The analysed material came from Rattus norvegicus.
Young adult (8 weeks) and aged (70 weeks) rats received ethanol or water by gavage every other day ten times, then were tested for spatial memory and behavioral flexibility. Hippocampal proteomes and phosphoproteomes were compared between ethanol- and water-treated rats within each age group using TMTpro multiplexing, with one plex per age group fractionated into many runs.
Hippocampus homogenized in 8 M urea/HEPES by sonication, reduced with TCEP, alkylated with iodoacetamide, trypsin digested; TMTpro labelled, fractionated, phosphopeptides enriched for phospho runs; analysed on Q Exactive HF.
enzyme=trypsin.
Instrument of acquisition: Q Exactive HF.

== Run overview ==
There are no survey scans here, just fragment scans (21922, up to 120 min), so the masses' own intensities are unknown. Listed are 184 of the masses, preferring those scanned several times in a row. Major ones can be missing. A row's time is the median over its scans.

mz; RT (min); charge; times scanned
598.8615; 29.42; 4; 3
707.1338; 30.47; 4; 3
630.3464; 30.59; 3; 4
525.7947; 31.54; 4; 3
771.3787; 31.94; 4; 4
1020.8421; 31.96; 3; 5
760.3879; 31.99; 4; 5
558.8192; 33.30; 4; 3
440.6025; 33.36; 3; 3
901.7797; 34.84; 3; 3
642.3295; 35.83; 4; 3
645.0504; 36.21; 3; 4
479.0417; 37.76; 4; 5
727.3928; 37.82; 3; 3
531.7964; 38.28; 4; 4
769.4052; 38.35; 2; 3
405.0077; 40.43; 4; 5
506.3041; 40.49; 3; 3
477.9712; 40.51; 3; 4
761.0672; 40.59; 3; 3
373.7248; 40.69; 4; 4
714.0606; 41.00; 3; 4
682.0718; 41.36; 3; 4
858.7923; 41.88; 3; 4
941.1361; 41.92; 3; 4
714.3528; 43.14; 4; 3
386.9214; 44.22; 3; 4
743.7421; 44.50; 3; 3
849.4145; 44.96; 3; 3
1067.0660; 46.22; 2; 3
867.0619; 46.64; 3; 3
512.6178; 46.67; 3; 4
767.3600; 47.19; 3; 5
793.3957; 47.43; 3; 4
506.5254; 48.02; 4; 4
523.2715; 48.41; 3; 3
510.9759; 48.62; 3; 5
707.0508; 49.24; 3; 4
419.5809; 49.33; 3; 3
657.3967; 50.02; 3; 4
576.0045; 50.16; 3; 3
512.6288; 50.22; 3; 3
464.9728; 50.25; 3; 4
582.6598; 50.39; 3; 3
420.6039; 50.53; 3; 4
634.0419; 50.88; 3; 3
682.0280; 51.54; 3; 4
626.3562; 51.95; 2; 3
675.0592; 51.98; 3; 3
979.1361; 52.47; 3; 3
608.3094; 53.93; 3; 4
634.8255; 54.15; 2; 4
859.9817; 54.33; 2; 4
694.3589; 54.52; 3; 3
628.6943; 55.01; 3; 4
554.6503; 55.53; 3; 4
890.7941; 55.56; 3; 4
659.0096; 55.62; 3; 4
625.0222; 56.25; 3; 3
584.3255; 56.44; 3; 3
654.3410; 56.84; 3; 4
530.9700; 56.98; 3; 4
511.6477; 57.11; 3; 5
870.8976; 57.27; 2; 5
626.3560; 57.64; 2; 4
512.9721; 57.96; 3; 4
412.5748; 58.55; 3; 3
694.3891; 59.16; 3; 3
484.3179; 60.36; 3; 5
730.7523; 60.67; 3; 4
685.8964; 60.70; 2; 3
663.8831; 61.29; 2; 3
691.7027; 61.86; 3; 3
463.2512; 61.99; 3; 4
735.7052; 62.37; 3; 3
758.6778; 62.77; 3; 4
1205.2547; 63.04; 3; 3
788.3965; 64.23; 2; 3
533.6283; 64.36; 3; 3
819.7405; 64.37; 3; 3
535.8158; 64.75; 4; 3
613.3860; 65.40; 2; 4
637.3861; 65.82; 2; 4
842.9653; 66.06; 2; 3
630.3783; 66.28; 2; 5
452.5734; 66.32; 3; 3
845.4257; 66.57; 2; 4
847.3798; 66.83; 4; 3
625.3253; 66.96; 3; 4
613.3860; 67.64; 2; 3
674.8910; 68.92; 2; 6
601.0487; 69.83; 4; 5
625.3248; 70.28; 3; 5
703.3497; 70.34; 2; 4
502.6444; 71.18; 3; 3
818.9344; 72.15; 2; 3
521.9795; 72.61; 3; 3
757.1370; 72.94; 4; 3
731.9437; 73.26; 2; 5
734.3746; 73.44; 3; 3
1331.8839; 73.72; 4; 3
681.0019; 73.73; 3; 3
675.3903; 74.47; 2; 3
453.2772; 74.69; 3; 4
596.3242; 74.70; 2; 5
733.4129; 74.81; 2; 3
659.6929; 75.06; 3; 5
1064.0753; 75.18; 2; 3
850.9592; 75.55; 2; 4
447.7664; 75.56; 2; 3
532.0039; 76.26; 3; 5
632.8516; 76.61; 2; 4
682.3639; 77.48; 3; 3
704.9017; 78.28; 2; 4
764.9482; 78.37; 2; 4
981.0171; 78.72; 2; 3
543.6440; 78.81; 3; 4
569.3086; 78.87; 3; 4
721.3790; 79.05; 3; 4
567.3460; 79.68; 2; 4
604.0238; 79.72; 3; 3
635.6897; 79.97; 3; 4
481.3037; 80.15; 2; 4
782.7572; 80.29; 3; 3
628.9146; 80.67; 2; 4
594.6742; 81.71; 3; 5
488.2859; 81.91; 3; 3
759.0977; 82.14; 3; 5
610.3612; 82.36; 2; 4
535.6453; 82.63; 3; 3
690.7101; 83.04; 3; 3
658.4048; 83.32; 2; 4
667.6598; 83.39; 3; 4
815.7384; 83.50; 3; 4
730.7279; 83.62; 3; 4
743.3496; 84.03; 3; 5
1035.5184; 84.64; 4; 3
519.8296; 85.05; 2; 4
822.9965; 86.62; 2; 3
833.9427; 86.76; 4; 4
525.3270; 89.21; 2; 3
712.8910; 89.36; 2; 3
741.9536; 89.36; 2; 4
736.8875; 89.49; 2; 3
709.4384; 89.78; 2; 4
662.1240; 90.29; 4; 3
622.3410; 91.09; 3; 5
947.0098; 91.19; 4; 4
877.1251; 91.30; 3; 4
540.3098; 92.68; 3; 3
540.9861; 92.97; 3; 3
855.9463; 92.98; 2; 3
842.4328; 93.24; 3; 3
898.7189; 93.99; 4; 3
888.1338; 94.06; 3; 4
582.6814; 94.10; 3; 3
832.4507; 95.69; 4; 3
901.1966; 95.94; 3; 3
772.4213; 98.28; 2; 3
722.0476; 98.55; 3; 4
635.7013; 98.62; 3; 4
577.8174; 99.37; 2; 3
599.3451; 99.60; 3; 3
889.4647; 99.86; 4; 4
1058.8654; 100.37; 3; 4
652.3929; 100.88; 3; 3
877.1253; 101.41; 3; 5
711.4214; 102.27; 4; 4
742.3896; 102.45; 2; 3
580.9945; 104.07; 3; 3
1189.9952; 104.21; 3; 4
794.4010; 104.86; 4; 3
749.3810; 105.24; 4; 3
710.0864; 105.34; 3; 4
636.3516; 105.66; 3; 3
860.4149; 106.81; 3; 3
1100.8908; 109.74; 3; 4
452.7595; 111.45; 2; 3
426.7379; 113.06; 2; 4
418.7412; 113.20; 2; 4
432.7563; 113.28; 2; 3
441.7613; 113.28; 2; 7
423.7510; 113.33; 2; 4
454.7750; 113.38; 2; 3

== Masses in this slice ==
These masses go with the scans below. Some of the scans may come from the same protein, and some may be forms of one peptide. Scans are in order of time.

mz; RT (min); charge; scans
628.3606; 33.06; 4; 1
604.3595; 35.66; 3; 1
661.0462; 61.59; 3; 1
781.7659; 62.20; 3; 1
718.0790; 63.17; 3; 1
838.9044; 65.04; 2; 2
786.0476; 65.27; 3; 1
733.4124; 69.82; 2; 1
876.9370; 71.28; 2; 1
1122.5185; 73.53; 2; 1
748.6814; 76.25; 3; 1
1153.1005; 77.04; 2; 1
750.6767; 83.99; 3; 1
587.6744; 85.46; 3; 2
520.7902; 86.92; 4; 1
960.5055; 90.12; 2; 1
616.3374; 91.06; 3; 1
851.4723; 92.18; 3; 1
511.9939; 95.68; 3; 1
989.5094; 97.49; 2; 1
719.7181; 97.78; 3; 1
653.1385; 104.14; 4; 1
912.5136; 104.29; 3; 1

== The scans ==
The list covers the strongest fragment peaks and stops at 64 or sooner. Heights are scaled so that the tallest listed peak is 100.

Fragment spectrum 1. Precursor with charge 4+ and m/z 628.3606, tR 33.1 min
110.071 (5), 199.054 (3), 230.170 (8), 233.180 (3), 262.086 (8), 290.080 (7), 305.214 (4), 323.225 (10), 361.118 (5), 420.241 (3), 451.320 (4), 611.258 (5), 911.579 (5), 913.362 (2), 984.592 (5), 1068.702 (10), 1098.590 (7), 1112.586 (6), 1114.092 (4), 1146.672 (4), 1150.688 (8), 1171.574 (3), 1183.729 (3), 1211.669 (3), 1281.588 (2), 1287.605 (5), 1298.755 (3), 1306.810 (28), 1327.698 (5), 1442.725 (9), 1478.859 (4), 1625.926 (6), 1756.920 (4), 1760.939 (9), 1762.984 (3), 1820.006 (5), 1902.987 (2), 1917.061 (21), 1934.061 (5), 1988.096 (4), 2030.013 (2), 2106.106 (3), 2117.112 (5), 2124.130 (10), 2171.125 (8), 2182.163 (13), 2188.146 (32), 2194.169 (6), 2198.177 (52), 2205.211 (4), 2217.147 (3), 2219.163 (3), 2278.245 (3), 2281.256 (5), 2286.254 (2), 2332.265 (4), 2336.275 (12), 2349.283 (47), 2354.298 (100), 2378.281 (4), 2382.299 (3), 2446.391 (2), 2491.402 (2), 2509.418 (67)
Fragment annotation:
451.320 y1
1068.702 y4
1183.729 y5
1298.755 y6
420.241 b1
1327.698 b7
1442.725 b8
305.214 cleaved tag
Sequences that fit:
1. [TMTpro]-DK[TMTpro]TSGDN[Deamidated]DGQK[TMTpro]K[TMTpro] | 80%
From: Calmodulin regulator protein PCP4 (Pcp4, P63055), if the peptide is right

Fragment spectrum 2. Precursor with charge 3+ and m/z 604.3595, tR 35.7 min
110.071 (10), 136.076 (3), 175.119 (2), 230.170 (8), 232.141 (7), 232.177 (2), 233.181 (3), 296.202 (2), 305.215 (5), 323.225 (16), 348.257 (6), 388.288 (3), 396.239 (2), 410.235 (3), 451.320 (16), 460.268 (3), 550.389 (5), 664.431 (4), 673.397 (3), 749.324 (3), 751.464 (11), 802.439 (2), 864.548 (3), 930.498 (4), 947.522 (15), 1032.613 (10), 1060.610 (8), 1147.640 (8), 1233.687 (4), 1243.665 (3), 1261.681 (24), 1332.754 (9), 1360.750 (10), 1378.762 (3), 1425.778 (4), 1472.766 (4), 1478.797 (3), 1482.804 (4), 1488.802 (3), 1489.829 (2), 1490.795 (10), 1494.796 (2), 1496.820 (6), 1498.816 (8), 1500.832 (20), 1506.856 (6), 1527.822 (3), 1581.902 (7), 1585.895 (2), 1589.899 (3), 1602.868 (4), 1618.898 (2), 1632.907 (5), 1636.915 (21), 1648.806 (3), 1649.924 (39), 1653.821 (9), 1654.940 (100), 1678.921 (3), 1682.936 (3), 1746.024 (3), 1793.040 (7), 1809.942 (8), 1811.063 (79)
Fragment annotation:
451.320 y1
550.389 y2
664.431 y3
751.464 y4
864.548 y5
410.235 b4++
947.522 b5
1060.610 b6
1147.640 b7
1261.681 b8
1360.750 b9
1332.754 y9-H2O
673.397 b3-NH3
802.439 b4-NH3
930.498 b5-NH3
1243.665 b8-H2O
1032.613 a6
1233.687 a8
1811.063 prec
305.215 cleaved tag
Sequences that fit:
1. [TMTpro]-RTQEQISNVK[TMTpro] | 99%
From: Lasp-2 (Nebl, A6JM82)

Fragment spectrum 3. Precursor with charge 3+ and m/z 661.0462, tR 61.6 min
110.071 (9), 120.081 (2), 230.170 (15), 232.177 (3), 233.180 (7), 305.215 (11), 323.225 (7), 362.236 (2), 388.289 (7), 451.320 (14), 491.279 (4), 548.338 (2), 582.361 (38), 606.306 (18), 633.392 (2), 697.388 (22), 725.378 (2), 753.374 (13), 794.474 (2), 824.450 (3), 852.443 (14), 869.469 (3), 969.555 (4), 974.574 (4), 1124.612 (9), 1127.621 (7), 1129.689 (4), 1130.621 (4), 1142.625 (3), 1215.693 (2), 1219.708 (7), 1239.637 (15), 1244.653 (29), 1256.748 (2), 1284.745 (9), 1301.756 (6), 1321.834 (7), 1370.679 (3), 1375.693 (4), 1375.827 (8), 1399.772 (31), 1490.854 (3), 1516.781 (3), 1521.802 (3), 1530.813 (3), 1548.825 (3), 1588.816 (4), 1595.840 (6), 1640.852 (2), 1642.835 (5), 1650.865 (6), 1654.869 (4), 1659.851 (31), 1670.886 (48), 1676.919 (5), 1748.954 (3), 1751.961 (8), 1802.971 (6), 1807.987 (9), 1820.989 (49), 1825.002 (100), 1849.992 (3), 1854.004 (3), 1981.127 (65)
Fragment annotation:
451.320 y1
582.361 y2
697.388 y3
1129.689 y4
1375.827 y6
1490.854 y7
362.236 b1
491.279 b2
606.306 b3
753.374 b4
852.443 b5
1284.745 b6
1399.772 b7
1530.813 b8
725.378 a4
824.450 a5
1256.748 a6
1981.127 prec
794.474 int(DFVK[TMTpro])
120.081 imm. F
305.215 cleaved tag
Sequences that fit:
1. [TMTpro]-GEDFVK[TMTpro]N[Deamidated]MK[TMTpro] | 99%
From: Malate dehydrogenase, mitochondrial (Mdh2, P04636)

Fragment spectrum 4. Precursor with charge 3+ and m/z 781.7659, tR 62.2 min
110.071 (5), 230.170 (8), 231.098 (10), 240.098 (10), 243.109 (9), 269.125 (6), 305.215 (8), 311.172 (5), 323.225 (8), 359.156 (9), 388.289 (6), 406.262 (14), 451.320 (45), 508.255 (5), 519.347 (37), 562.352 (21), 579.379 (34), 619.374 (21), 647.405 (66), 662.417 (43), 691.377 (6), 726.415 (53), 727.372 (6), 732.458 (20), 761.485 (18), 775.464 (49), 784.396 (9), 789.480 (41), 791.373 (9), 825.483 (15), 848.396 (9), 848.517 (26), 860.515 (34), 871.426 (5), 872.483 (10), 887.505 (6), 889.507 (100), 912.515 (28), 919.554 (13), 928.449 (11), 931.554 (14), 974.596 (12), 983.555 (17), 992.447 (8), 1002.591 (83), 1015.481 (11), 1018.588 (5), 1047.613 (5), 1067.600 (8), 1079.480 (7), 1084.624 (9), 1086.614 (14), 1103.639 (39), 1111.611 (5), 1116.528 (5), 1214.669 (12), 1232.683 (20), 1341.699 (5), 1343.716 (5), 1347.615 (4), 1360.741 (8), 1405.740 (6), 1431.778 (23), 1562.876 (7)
Fragment annotation:
451.320 y1
579.379 y2
726.415 y3
825.483 y4
912.515 y5
983.555 y6
1111.611 y7
1341.699 y9
406.262 b1
519.347 b2
647.405 b3
775.464 b4
889.507 b5
1002.591 b6
1103.639 b7
1232.683 b8
1360.741 b9
1431.778 b10
562.352 y2-NH3
662.417 y3-CH4SO
761.485 y4-CH4SO
848.517 y5-CH4SO
919.554 y6-CH4SO
1047.613 y7-CH4SO
872.483 b5-NH3
1086.614 b7-NH3
1214.669 b8-H2O
1343.716 b9-NH3
974.596 a6
231.098 int(TE)
243.109 int(QN)
359.156 int(TEQ)
305.215 cleaved tag
Sequences that fit:
1. [TMTpro]-TIQQNITEQASVM[Oxidation]QK[TMTpro] | 99%
From: Deubiquitinating protein VCPIP1 (Vcpip1, Q8CF97)

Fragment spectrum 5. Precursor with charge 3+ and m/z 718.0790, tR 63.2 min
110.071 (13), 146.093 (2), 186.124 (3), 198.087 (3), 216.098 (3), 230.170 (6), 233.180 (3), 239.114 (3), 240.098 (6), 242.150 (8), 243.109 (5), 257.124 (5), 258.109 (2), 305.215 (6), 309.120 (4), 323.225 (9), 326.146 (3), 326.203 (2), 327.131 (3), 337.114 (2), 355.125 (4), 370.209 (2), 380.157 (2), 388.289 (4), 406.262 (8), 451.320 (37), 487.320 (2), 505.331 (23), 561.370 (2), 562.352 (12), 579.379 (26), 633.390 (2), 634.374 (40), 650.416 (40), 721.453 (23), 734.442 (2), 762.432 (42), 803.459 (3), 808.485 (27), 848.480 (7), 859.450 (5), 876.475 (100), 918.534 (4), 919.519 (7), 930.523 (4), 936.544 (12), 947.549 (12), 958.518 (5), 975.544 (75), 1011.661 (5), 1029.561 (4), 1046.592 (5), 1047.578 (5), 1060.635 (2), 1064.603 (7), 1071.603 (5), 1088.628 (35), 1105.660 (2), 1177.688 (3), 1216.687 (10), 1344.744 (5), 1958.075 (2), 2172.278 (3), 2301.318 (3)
Fragment annotation:
451.320 y1
579.379 y2
650.416 y3
721.453 y4
808.485 y5
936.544 y6
1064.603 y7
1177.688 y8
406.262 b1
505.331 b2
634.374 b3
762.432 b4
876.475 b5
975.544 b6
1088.628 b7
1216.687 b8
1344.744 b9
561.370 y2-H2O
562.352 y2-NH3
633.390 y3-NH3
918.534 y6-H2O
919.519 y6-NH3
1046.592 y7-H2O
1047.578 y7-NH3
487.320 b2-H2O
859.450 b5-NH3
958.518 b6-NH3
1071.603 b7-NH3
734.442 a4
848.480 a5
947.549 a6
1060.635 a7
198.087 int(QS-H2O)
216.098 int(QS)
240.098 int(EQ-H2O)
242.150 int(LQ)
243.109 int(QN)
257.124 int(QQ)
258.109 int(EQ)
370.209 int(LQQ)
305.215 cleaved tag
Sequences that fit:
1. [TMTpro]-TVEQNVLQQSAAQK[TMTpro] | 99%
From: Ubiquitin carboxyl-terminal hydrolase 25 (Usp25, A0A8I5ZPF8)

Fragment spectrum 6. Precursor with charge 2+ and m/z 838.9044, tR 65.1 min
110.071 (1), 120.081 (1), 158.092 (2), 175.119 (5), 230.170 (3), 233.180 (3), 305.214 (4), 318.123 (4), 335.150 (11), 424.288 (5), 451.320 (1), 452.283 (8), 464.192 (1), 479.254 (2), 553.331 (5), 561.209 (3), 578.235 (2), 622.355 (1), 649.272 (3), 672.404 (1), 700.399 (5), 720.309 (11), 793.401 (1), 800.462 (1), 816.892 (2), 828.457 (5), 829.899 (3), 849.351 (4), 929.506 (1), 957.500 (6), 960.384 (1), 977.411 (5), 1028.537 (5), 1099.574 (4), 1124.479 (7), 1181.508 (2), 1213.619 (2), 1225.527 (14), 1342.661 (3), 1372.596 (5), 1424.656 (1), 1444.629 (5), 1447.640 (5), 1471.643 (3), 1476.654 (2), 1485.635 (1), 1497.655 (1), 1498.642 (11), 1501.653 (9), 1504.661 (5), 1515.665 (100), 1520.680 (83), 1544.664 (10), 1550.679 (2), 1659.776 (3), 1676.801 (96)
Fragment annotation:
175.119 y1
335.150 y2
464.192 y3
578.235 y4
649.272 y5
720.309 y6
849.351 y7
977.411 y8
1124.479 y9
1225.527 y10
452.283 b1
553.331 b2
700.399 b3
828.457 b4
957.500 b5
1028.537 b6
1099.574 b7
1213.619 b8
1342.661 b9
158.092 y1-NH3
318.123 y2-NH3
561.209 y4-NH3
960.384 y8-NH3
424.288 a1
672.404 a3
800.462 a4
929.506 a5
829.899 prec-H2O++
1676.801 prec
120.081 imm. F
305.214 cleaved tag
Sequences that fit:
1. [TMTpro]-FTFQEAANEC[Carbamidomethyl]R | 99%
From: Aggrecan core protein (Acan, P07897)

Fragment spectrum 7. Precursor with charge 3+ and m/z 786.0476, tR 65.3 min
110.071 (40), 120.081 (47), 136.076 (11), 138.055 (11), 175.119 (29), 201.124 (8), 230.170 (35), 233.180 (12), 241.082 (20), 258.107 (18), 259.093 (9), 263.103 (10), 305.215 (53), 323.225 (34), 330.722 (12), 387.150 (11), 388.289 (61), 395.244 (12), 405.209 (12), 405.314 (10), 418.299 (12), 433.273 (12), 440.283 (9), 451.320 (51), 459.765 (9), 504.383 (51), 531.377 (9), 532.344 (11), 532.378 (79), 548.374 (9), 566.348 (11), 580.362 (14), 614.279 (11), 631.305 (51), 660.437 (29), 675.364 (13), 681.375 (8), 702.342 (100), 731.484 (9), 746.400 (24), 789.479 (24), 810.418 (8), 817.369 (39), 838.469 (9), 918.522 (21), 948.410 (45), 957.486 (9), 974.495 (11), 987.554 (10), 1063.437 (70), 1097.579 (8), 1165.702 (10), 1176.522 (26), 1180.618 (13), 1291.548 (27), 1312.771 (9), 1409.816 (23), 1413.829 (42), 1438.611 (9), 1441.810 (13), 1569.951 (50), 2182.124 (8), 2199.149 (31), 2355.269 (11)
Fragment annotation:
175.119 y1
405.209 y3
631.305 y5
702.342 y6
817.369 y7
948.410 y8
1063.437 y9
1176.522 y10
1291.548 y11
1438.611 y12
532.378 b2
660.437 b3
330.722 b3++
789.479 b4
395.244 b4++
918.522 b5
459.765 b5++
1180.618 b7
614.279 y5-NH3
405.314 a1
504.383 a2
241.082 int(EE-H2O)
258.107 int(QE)
259.093 int(EE)
263.103 int(FD)
387.150 int(QEE)
120.081 imm. F
305.215 cleaved tag
Sequences that fit:
1. K[TMTpro]VQEEFDIDMDAPETER | 99%
From: Calmodulin regulator protein PCP4 (Pcp4, P63055)

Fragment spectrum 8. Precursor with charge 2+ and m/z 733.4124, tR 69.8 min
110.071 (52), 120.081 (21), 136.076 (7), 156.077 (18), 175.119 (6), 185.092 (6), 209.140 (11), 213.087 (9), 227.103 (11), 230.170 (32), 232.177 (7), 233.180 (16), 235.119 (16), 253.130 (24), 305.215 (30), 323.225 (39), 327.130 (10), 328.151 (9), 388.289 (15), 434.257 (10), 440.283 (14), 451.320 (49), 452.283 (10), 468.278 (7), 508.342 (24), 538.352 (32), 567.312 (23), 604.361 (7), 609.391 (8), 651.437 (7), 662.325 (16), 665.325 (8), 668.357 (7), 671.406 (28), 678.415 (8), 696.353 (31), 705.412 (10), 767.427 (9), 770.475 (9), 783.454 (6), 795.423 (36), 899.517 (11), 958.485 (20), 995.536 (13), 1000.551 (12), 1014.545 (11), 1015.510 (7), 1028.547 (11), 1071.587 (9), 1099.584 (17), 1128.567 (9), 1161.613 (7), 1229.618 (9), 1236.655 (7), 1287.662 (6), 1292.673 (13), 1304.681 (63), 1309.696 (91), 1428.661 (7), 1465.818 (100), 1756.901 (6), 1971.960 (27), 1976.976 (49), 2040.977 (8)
Fragment annotation:
451.320 y1
508.342 y2
671.406 y3
770.475 y4
899.517 y5
1014.545 y6
452.283 b1
567.312 b2
696.353 b3
795.423 b4
958.485 b5
1015.510 b6
668.357 a3
767.427 a4
1465.818 prec
120.081 imm. F
136.076 imm. Y
305.215 cleaved tag
Sequences that fit:
1. [TMTpro]-FDEVYGK[TMTpro] | 99%
From: Pentatricopeptide repeat-containing protein 2, mitochondrial (Ptcd2, A0A8I5ZPV5)

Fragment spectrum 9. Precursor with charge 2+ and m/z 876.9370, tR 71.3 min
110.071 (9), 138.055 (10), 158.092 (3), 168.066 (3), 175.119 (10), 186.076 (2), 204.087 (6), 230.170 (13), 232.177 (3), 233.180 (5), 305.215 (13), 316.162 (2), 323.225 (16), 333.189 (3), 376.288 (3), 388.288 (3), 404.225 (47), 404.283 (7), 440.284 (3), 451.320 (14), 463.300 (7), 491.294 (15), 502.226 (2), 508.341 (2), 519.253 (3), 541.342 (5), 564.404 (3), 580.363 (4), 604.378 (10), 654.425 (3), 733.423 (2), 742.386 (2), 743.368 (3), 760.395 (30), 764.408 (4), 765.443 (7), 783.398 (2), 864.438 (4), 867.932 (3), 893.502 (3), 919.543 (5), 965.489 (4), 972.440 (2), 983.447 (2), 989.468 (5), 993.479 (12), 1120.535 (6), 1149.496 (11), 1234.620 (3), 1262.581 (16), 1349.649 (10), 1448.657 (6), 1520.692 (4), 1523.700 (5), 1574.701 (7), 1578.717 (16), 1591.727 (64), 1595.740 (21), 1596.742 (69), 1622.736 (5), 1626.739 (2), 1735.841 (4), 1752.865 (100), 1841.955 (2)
Fragment annotation:
175.119 y1
333.189 y3
404.225 y4
519.253 y5
760.395 y7
989.468 y9
1149.496 y10
1262.581 y11
491.294 b1
604.378 b2
764.408 b3
993.479 b5
1234.620 b7
1349.649 b8
158.092 y1-NH3
316.162 y3-NH3
502.226 y5-NH3
742.386 y7-H2O
743.368 y7-NH3
972.440 y9-NH3
463.300 a1
965.489 a5
867.932 prec-H2O++
1752.865 prec
305.215 cleaved tag
Sequences that fit:
1. [TMTpro]-WLC[Carbamidomethyl]NDQIDAGTR | 99%
From: Protein unc-45 homolog A (Unc45a, Q32PZ3)

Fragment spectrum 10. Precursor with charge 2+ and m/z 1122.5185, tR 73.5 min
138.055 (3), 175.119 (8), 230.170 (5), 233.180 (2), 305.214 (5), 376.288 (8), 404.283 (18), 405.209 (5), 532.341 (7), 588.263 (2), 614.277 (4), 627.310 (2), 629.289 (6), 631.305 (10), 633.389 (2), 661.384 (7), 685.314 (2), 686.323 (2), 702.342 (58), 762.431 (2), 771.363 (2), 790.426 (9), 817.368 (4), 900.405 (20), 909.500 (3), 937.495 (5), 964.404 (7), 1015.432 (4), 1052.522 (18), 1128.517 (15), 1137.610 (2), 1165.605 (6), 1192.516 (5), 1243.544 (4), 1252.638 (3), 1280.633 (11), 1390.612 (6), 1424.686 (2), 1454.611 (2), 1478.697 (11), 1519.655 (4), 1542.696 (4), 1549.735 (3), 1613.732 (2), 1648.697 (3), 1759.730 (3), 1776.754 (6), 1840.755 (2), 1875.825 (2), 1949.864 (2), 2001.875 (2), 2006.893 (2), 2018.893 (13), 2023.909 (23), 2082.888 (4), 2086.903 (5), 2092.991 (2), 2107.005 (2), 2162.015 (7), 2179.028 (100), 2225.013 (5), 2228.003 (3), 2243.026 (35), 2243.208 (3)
Compared with scan 7, the neutral mass is about 112.10 Da lighter. The peaks in common include that scan's y1, y3, y5, y6 and y7.
Fragment annotation:
175.119 y1
405.209 y3
631.305 y5
702.342 y6
817.368 y7
964.404 y8
1192.516 y10
1454.611 y12
1840.755 y15
404.283 b1
532.341 b2
661.384 b3
790.426 b4
937.495 b5
1052.522 b6
1165.605 b7
1280.633 b8
1542.696 b10
1613.732 b11
614.277 y5-NH3
685.314 y6-NH3
900.405 y8-CH4SO
1015.432 y9-CH4SO
1128.517 y10-CH4SO
1243.544 y11-CH4SO
1390.612 y12-CH4SO
1519.655 y13-CH4SO
1648.697 y14-CH4SO
1776.754 y15-CH4SO
1478.697 b10-CH4SO
1549.735 b11-CH4SO
376.288 a1
633.389 a3
762.431 a4
909.500 a5
1137.610 a7
1252.638 a8
305.214 cleaved tag
Sequences that fit:
1. [TMTpro]-VQEEFDIDM[Oxidation]DAPETER | 99%
From: Calmodulin regulator protein PCP4 (Pcp4, P63055)

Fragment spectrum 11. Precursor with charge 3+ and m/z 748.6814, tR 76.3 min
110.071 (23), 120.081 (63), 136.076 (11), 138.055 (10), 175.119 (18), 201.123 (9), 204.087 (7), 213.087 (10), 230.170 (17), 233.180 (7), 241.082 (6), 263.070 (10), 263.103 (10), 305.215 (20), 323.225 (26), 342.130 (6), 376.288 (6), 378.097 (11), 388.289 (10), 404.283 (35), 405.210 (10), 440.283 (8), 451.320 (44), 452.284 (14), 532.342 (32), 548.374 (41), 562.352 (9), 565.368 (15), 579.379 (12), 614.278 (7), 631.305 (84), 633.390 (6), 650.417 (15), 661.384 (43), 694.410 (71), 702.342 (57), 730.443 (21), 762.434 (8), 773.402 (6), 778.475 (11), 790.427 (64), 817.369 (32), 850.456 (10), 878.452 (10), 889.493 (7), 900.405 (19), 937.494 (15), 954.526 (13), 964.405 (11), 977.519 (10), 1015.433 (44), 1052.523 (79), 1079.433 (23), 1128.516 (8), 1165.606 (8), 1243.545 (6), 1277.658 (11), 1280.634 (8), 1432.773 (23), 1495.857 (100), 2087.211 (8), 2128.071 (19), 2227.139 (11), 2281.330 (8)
The same neutral mass as scan 10, in a different charge state, but 3 min later. Shared peaks include that scan's b7, b8, y1, y3, y5, y6, y7 and y8.
Fragment annotation:
175.119 y1
405.210 y3
631.305 y5
702.342 y6
817.369 y7
964.405 y8
1079.433 y9
404.283 b1
532.342 b2
661.384 b3
790.427 b4
937.494 b5
1052.523 b6
1165.606 b7
1280.634 b8
614.278 y5-NH3
900.405 y8-CH4SO
1015.433 y9-CH4SO
1128.516 y10-CH4SO
1243.545 y11-CH4SO
773.402 b4-NH3
376.288 a1
633.390 a3
762.434 a4
263.070 int(DM[Oxidation])
263.103 int(FD)
378.097 int(DM[Oxidation]D)
120.081 imm. F
305.215 cleaved tag
Sequences that fit:
1. [TMTpro]-VQEEFDIDM[Oxidation]DAPETER | 99%
From: Calmodulin regulator protein PCP4 (Pcp4, P63055)

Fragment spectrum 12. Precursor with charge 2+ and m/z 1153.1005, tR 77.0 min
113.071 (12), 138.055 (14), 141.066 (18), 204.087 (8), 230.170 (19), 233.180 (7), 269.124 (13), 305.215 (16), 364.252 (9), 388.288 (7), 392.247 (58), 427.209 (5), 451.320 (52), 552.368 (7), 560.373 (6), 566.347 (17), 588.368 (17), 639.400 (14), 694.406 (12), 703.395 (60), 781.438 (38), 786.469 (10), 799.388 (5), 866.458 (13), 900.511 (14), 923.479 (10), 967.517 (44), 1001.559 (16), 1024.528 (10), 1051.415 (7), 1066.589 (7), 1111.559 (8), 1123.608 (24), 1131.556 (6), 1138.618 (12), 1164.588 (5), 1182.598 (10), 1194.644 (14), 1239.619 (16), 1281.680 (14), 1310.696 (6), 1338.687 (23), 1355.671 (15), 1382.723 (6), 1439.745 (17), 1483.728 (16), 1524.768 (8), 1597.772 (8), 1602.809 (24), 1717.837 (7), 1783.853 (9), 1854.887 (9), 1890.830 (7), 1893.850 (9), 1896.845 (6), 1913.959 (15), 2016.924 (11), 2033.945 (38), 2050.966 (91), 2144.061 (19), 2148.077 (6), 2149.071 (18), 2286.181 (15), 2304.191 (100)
Fragment annotation:
451.320 y1
566.347 y2
694.406 y3
781.438 y4
967.517 y5
1066.589 y6
1123.608 y7
1194.644 y8
1281.680 y9
1382.723 y10
1439.745 y11
1602.809 y12
1717.837 y13
1913.959 y15
392.247 b1
588.368 b3
703.395 b4
866.458 b5
923.479 b6
1024.528 b7
1111.559 b8
1182.598 b9
1239.619 b10
1338.687 b11
1524.768 b12
1854.887 b15
1164.588 b9-H2O
364.252 a1
560.373 a3
1310.696 a11
305.215 cleaved tag
Sequences that fit:
1. [TMTpro]-SPVDYGTSAGVWSQDK[TMTpro] | 99%
From: YTH domain-containing family protein (Ythdf1, F7F2Q6)

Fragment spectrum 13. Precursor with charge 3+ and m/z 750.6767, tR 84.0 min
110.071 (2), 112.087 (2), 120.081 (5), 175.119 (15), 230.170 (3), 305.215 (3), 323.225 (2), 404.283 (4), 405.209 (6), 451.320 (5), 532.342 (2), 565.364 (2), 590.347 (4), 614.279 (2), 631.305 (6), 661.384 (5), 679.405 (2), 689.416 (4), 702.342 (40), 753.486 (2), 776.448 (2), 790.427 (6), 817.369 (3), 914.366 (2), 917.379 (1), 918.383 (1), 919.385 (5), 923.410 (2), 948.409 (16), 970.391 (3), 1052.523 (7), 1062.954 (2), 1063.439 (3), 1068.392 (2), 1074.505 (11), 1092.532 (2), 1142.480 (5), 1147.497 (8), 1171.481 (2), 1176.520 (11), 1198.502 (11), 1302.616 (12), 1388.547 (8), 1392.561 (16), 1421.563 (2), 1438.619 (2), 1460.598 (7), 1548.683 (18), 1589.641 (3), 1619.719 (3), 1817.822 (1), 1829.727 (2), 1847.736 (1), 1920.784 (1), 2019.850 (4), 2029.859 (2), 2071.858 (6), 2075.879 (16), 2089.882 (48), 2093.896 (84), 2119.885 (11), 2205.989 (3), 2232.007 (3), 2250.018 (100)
Compared with scan 10, this peptide measures about 5.99 Da heavier. The peaks in common include scan 10's b2, b3, b4, y1, y3, y5, y6 and y7. Moved by the same mass: that scan's b10 to 1548.683, b11 to 1619.719, y12 to 1460.598.
Fragment annotation:
175.119 y1
405.209 y3
631.305 y5
702.342 y6
817.369 y7
948.409 y8
1063.439 y9
1176.520 y10
1460.598 y12
1589.641 y13
404.283 b1
532.342 b2
661.384 b3
790.427 b4
1074.505 b6
1302.616 b8
1548.683 b10
1619.719 b11
614.279 y5-NH3
1829.727 y15-NH3
2250.018 prec
112.087 imm. R-NH3
120.081 imm. F
305.215 cleaved tag
Sequences that fit:
1. [TMTpro]-VQEEFDIDMDAPETER and a sodium ion in place of a proton (+21.982 Da), position not fixed by the fragments | 90%
From: Calmodulin regulator protein PCP4 (Pcp4, P63055)

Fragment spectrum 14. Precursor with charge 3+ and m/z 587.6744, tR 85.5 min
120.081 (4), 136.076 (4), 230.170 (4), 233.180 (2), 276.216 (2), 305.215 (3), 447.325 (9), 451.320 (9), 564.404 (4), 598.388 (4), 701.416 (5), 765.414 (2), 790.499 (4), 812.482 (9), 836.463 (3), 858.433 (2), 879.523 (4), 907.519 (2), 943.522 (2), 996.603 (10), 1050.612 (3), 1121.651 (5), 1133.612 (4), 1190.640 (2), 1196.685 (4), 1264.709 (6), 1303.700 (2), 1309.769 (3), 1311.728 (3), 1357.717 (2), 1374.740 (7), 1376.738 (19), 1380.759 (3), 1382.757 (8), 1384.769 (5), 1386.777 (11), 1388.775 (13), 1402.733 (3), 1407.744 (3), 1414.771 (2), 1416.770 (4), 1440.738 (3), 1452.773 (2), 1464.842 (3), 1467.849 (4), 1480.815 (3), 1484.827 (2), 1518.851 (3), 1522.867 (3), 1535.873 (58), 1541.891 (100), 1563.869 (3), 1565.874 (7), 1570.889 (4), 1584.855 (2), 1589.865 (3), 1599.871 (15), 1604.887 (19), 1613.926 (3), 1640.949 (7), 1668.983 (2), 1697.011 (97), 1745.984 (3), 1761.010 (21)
Fragment annotation: none made
Sequences that fit: unidentified

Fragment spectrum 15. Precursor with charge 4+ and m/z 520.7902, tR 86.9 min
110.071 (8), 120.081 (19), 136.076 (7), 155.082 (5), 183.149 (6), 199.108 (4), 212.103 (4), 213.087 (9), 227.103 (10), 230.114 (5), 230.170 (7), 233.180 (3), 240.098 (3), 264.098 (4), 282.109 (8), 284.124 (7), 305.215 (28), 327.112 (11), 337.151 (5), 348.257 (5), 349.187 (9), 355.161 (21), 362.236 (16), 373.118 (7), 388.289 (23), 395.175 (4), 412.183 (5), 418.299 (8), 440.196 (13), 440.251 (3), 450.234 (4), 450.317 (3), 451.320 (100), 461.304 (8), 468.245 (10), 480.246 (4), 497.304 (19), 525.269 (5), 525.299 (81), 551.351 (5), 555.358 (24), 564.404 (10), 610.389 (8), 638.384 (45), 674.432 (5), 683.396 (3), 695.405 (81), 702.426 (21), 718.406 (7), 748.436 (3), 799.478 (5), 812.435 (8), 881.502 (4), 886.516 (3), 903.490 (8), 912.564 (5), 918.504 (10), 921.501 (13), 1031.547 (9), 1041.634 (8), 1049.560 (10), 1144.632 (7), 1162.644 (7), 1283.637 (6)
Fragment annotation: none made
Sequences that fit: no reliable match

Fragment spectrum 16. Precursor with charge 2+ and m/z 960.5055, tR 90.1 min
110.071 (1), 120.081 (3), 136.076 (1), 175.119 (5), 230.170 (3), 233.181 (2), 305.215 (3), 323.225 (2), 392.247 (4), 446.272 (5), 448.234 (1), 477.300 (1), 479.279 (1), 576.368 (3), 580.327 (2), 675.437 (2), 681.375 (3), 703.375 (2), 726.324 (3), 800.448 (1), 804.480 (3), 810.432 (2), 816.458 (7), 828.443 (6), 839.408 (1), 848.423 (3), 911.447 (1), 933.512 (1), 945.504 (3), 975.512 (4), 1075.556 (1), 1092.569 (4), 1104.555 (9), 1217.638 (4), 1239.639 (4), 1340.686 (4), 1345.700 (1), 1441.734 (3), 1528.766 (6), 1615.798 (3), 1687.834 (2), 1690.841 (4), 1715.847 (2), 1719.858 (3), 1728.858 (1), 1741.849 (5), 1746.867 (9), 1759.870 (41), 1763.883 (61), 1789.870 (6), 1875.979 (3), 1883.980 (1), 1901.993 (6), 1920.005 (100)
Fragment annotation:
175.119 y1
446.272 y4
703.375 y6
816.458 y7
945.504 y8
1092.569 y9
1239.639 y10
1340.686 y11
1441.734 y12
1528.766 y13
392.247 b1
479.279 b2
580.327 b3
681.375 b4
828.443 b5
975.512 b6
1104.555 b7
1217.638 b8
1345.700 b9
810.432 b5-H2O
1728.858 b13-NH3
800.448 a5
1920.005 prec
120.081 imm. F
305.215 cleaved tag
Sequences that fit:
1. [TMTpro]-SSTTFFELQESIAR | 99%
From: Deubiquitinating protein VCPIP1 (Vcpip1, Q8CF97)

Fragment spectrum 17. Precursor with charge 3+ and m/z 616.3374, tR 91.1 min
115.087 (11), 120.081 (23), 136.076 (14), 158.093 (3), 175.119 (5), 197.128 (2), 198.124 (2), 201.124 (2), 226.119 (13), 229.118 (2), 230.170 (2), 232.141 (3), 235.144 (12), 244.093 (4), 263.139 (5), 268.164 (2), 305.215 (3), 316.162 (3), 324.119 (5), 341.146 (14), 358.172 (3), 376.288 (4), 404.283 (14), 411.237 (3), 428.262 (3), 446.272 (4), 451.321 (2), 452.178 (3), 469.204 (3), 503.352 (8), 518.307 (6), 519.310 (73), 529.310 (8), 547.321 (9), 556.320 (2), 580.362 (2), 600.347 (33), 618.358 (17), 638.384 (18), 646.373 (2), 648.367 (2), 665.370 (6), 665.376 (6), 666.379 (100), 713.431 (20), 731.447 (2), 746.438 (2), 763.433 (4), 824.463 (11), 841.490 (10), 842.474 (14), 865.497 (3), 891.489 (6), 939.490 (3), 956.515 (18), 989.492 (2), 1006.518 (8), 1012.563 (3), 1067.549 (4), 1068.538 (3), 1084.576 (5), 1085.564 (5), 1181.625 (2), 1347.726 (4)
Fragment annotation: none made
Sequences that fit: unidentified

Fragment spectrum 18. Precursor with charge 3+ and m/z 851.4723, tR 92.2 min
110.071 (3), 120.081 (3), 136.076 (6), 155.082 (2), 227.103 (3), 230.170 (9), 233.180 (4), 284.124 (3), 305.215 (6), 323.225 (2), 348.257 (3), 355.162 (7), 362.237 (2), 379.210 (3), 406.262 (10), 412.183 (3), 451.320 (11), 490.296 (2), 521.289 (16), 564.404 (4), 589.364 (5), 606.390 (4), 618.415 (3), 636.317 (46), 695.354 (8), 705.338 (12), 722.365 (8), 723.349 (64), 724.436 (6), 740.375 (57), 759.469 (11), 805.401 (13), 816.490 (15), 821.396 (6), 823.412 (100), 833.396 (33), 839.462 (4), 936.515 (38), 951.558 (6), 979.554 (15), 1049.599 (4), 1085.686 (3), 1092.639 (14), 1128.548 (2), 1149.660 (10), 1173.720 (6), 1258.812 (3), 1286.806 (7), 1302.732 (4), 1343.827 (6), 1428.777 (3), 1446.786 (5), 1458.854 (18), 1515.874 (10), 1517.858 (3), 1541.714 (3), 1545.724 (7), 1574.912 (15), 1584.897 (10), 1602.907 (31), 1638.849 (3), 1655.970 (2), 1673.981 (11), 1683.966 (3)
Fragment annotation:
451.320 y1
564.404 y2
724.436 y3
839.462 y4
936.515 y5
1049.599 y6
490.296 b2
589.364 b3
759.469 b4
816.490 b5
979.554 b6
1092.639 b7
1149.660 b8
348.257 a1
951.558 a6
284.124 int(GPE)
355.162 int(PEQ)
412.183 int(GPEQ)
136.076 imm. Y
305.215 cleaved tag
Sequences that fit:
1. [TMTpro]-ANVK[Acetyl]GYLGPEQLPDC[Carbamidomethyl]LK[TMTpro] | 90%
From: Malate dehydrogenase, mitochondrial (Mdh2, P04636)

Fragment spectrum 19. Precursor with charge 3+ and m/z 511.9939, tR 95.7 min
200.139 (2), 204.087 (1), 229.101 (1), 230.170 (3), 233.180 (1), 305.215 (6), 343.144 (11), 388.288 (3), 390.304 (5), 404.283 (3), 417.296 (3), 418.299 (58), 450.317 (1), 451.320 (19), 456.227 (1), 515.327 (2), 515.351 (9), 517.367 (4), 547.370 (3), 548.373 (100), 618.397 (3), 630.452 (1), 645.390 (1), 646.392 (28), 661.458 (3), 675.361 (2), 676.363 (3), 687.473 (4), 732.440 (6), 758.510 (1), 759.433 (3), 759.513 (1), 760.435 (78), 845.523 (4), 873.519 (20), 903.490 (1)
Fragment annotation:
451.320 y1
548.373 y2
661.458 y3
418.299 b1
515.351 b2
646.392 b3
760.435 b4
873.519 b5
390.304 a1
618.397 a3
732.440 a4
845.523 a5
229.101 int(PM)
343.144 int(PMN)
456.227 int(PMNL)
305.215 cleaved tag
Sequences that fit:
1. [TMTpro]-LPMNLLPK[TMTpro] | 99%
From: Deubiquitinating protein VCPIP1 (Vcpip1, Q8CF97)

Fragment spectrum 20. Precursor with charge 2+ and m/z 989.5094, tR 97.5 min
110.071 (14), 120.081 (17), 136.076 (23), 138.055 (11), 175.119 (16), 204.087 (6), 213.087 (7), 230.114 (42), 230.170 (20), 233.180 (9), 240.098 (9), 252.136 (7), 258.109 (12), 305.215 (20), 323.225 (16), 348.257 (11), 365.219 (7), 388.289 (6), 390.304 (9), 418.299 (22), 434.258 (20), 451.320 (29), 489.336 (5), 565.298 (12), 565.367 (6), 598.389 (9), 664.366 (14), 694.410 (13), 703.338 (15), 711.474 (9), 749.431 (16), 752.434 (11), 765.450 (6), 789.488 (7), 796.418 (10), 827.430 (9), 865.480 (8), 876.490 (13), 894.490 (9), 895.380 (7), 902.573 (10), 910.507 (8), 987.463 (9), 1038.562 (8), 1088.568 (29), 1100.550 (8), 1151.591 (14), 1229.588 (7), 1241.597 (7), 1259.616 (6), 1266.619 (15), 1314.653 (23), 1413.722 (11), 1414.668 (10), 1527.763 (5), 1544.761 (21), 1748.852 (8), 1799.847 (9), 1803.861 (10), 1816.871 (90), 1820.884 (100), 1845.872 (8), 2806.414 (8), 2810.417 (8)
Fragment annotation:
175.119 y1
749.431 y6
1151.591 y9
1314.653 y10
1413.722 y11
1544.761 y12
434.258 b1
565.298 b2
664.366 b3
827.430 b4
987.463 b5
1100.550 b6
1229.588 b7
1414.668 b9
1527.763 b10
136.076 imm. Y
305.215 cleaved tag
Sequences that fit:
1. [TMTpro]-EMVYC[Carbamidomethyl]LEQGLIYR | 99%
From: Tuberin (Tsc2, P49816)

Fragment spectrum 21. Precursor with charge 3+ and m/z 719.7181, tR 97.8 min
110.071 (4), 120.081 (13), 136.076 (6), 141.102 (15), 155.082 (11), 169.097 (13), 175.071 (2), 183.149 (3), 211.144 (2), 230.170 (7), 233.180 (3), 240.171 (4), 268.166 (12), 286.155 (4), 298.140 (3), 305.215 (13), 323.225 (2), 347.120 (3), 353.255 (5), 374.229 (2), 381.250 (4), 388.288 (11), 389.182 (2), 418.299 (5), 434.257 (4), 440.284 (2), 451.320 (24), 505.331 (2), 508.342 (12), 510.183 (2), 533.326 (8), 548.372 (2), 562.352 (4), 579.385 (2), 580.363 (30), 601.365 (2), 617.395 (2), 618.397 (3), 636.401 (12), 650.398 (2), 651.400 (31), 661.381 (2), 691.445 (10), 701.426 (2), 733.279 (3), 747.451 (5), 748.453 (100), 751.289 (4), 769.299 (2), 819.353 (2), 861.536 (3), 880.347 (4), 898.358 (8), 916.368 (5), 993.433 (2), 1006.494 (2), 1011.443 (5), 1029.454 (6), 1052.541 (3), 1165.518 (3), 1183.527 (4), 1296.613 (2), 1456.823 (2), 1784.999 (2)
Fragment annotation:
451.320 y1
580.363 y2
651.400 y3
748.453 y4
861.536 y5
175.071 b2
347.120 b4
510.183 b5
769.299 b8
916.368 b9
1029.454 b10
1183.527 b12
1296.613 b13
562.352 y2-H2O
751.289 b8-H2O
898.358 b9-H2O
1011.443 b10-H2O
1165.518 b12-H2O
141.102 int(PA-CO)
155.082 int(PG)
169.097 int(PA)
183.149 int(LP-CO)
211.144 int(LP)
268.166 int(LPG)
298.140 int(PAE)
381.250 int(LPGL)
120.081 imm. F
136.076 imm. Y
305.215 cleaved tag
Sequences that fit:
1. SSGDYSATFLPGLIPAEK[TMTpro] | 99%
From: Deubiquitinating protein VCPIP1 (Vcpip1, Q8CF97)

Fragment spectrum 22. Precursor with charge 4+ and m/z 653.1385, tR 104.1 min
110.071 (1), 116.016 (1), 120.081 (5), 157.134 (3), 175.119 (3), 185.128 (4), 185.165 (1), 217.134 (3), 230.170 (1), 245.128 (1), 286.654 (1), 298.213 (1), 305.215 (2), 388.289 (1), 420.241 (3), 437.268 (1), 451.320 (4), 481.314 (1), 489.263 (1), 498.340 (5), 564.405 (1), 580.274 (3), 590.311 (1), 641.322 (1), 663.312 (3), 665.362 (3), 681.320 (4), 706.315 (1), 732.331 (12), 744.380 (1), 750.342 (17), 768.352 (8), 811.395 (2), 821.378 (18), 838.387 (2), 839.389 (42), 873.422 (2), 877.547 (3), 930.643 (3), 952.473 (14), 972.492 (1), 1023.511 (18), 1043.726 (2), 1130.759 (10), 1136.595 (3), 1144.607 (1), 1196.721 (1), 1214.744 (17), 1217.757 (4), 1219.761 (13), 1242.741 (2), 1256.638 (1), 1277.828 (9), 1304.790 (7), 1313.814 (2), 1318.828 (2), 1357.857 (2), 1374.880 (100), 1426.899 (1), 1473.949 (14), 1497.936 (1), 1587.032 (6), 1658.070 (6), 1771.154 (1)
Fragment annotation:
175.119 y1
498.340 y4
930.643 y5
1043.726 y6
1130.759 y7
1277.828 y8
1374.880 y9
1473.949 y10
1587.032 y11
1658.070 y12
1771.154 y13
420.241 b1
580.274 b2
681.320 b3
768.352 b4
839.389 b5
952.473 b6
1023.511 b7
1136.595 b8
481.314 y4-NH3
1357.857 y9-NH3
663.312 b3-H2O
750.342 b4-H2O
821.378 b5-H2O
811.395 a5
157.134 int(AL-CO)
185.128 int(AL)
217.134 int(PF-CO)
245.128 int(PF)
298.213 int(LAL)
877.547 int(PFSIK[TMTpro])
120.081 imm. F
305.215 cleaved tag
Sequences that fit:
1. [TMTpro]-DC[Carbamidomethyl]TSALALVPFSIK[TMTpro]PLLR | 99%
From: Mitochondrial import receptor subunit TOM34 (Tomm34, Q3KRD5)

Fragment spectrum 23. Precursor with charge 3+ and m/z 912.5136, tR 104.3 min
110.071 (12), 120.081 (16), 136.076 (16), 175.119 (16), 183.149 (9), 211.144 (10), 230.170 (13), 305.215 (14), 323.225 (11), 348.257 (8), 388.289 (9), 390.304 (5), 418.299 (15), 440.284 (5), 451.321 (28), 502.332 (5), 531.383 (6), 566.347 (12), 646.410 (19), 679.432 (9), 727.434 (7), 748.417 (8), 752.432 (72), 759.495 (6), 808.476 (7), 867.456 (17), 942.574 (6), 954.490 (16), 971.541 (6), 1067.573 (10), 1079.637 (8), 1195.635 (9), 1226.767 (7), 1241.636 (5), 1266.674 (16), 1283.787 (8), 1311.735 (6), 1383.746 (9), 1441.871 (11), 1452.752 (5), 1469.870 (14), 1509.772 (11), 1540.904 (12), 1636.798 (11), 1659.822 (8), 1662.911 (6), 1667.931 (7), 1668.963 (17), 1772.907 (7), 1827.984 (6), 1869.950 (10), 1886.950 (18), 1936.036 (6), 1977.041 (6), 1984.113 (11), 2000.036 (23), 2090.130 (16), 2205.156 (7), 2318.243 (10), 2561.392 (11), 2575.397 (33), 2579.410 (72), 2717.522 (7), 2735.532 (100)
Fragment annotation: none made
Sequences that fit: no reliable match

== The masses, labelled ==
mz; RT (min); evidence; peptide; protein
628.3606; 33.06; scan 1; [TMTpro]-DK[TMTpro]TSGDN[Deamidated]DGQK[TMTpro]K[TMTpro] (uncertain); Pcp4, if the peptide is right
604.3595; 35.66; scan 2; [TMTpro]-RTQEQISNVK[TMTpro]; Nebl
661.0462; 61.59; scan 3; [TMTpro]-GEDFVK[TMTpro]N[Deamidated]MK[TMTpro]; Mdh2
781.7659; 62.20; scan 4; [TMTpro]-TIQQNITEQASVM[Oxidation]QK[TMTpro]; Vcpip1
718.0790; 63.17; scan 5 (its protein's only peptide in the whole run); [TMTpro]-TVEQNVLQQSAAQK[TMTpro]; Usp25 (rests on one peptide)
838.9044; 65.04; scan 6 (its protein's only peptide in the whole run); [TMTpro]-FTFQEAANEC[Carbamidomethyl]R; Acan (rests on one peptide)
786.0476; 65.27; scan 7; K[TMTpro]VQEEFDIDMDAPETER; Pcp4
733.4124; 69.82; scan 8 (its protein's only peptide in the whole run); [TMTpro]-FDEVYGK[TMTpro]; Ptcd2 (rests on one peptide)
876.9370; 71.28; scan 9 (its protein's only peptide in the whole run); [TMTpro]-WLC[Carbamidomethyl]NDQIDAGTR; Unc45a (rests on one peptide)
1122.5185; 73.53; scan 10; [TMTpro]-VQEEFDIDM[Oxidation]DAPETER; Pcp4
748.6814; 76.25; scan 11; [TMTpro]-VQEEFDIDM[Oxidation]DAPETER; Pcp4
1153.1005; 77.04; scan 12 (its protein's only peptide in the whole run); [TMTpro]-SPVDYGTSAGVWSQDK[TMTpro]; Ythdf1 (rests on one peptide)
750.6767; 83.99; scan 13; [TMTpro]-VQEEFDIDMDAPETER with a sodium ion in place of a proton (+21.982 Da) (unlocalised); Pcp4
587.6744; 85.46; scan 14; not assigned; -
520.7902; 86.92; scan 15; not assigned; -
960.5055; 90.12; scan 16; [TMTpro]-SSTTFFELQESIAR; Vcpip1
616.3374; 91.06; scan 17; not assigned; -
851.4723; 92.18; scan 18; [TMTpro]-ANVK[Acetyl]GYLGPEQLPDC[Carbamidomethyl]LK[TMTpro]; Mdh2
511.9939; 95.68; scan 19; [TMTpro]-LPMNLLPK[TMTpro]; Vcpip1
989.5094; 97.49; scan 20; [TMTpro]-EMVYC[Carbamidomethyl]LEQGLIYR; Tsc2
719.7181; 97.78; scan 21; SSGDYSATFLPGLIPAEK[TMTpro]; Vcpip1
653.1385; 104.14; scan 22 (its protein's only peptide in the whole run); [TMTpro]-DC[Carbamidomethyl]TSALALVPFSIK[TMTpro]PLLR; Tomm34 (rests on one peptide)
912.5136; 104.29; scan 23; not assigned; -

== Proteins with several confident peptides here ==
- Scans 3 and 18: 2 peptides of Malate dehydrogenase, mitochondrial (Mdh2, P04636). These scans cover residues 75-91 and 330-338 of its 338 residues.
- Scans 4, 16, 19 and 21: 4 peptides of Deubiquitinating protein VCPIP1 (Vcpip1, Q8CF97). These scans cover residues 313-330, 368-375, 714-728 and 792-805 of its 1221 residues.
- Scans 7, 10, 11 and 13: 2 peptides of Calmodulin regulator protein PCP4 (Pcp4, P63055). These scans cover residues 25-41 of its 62 residues. Scan 1 may belong here too.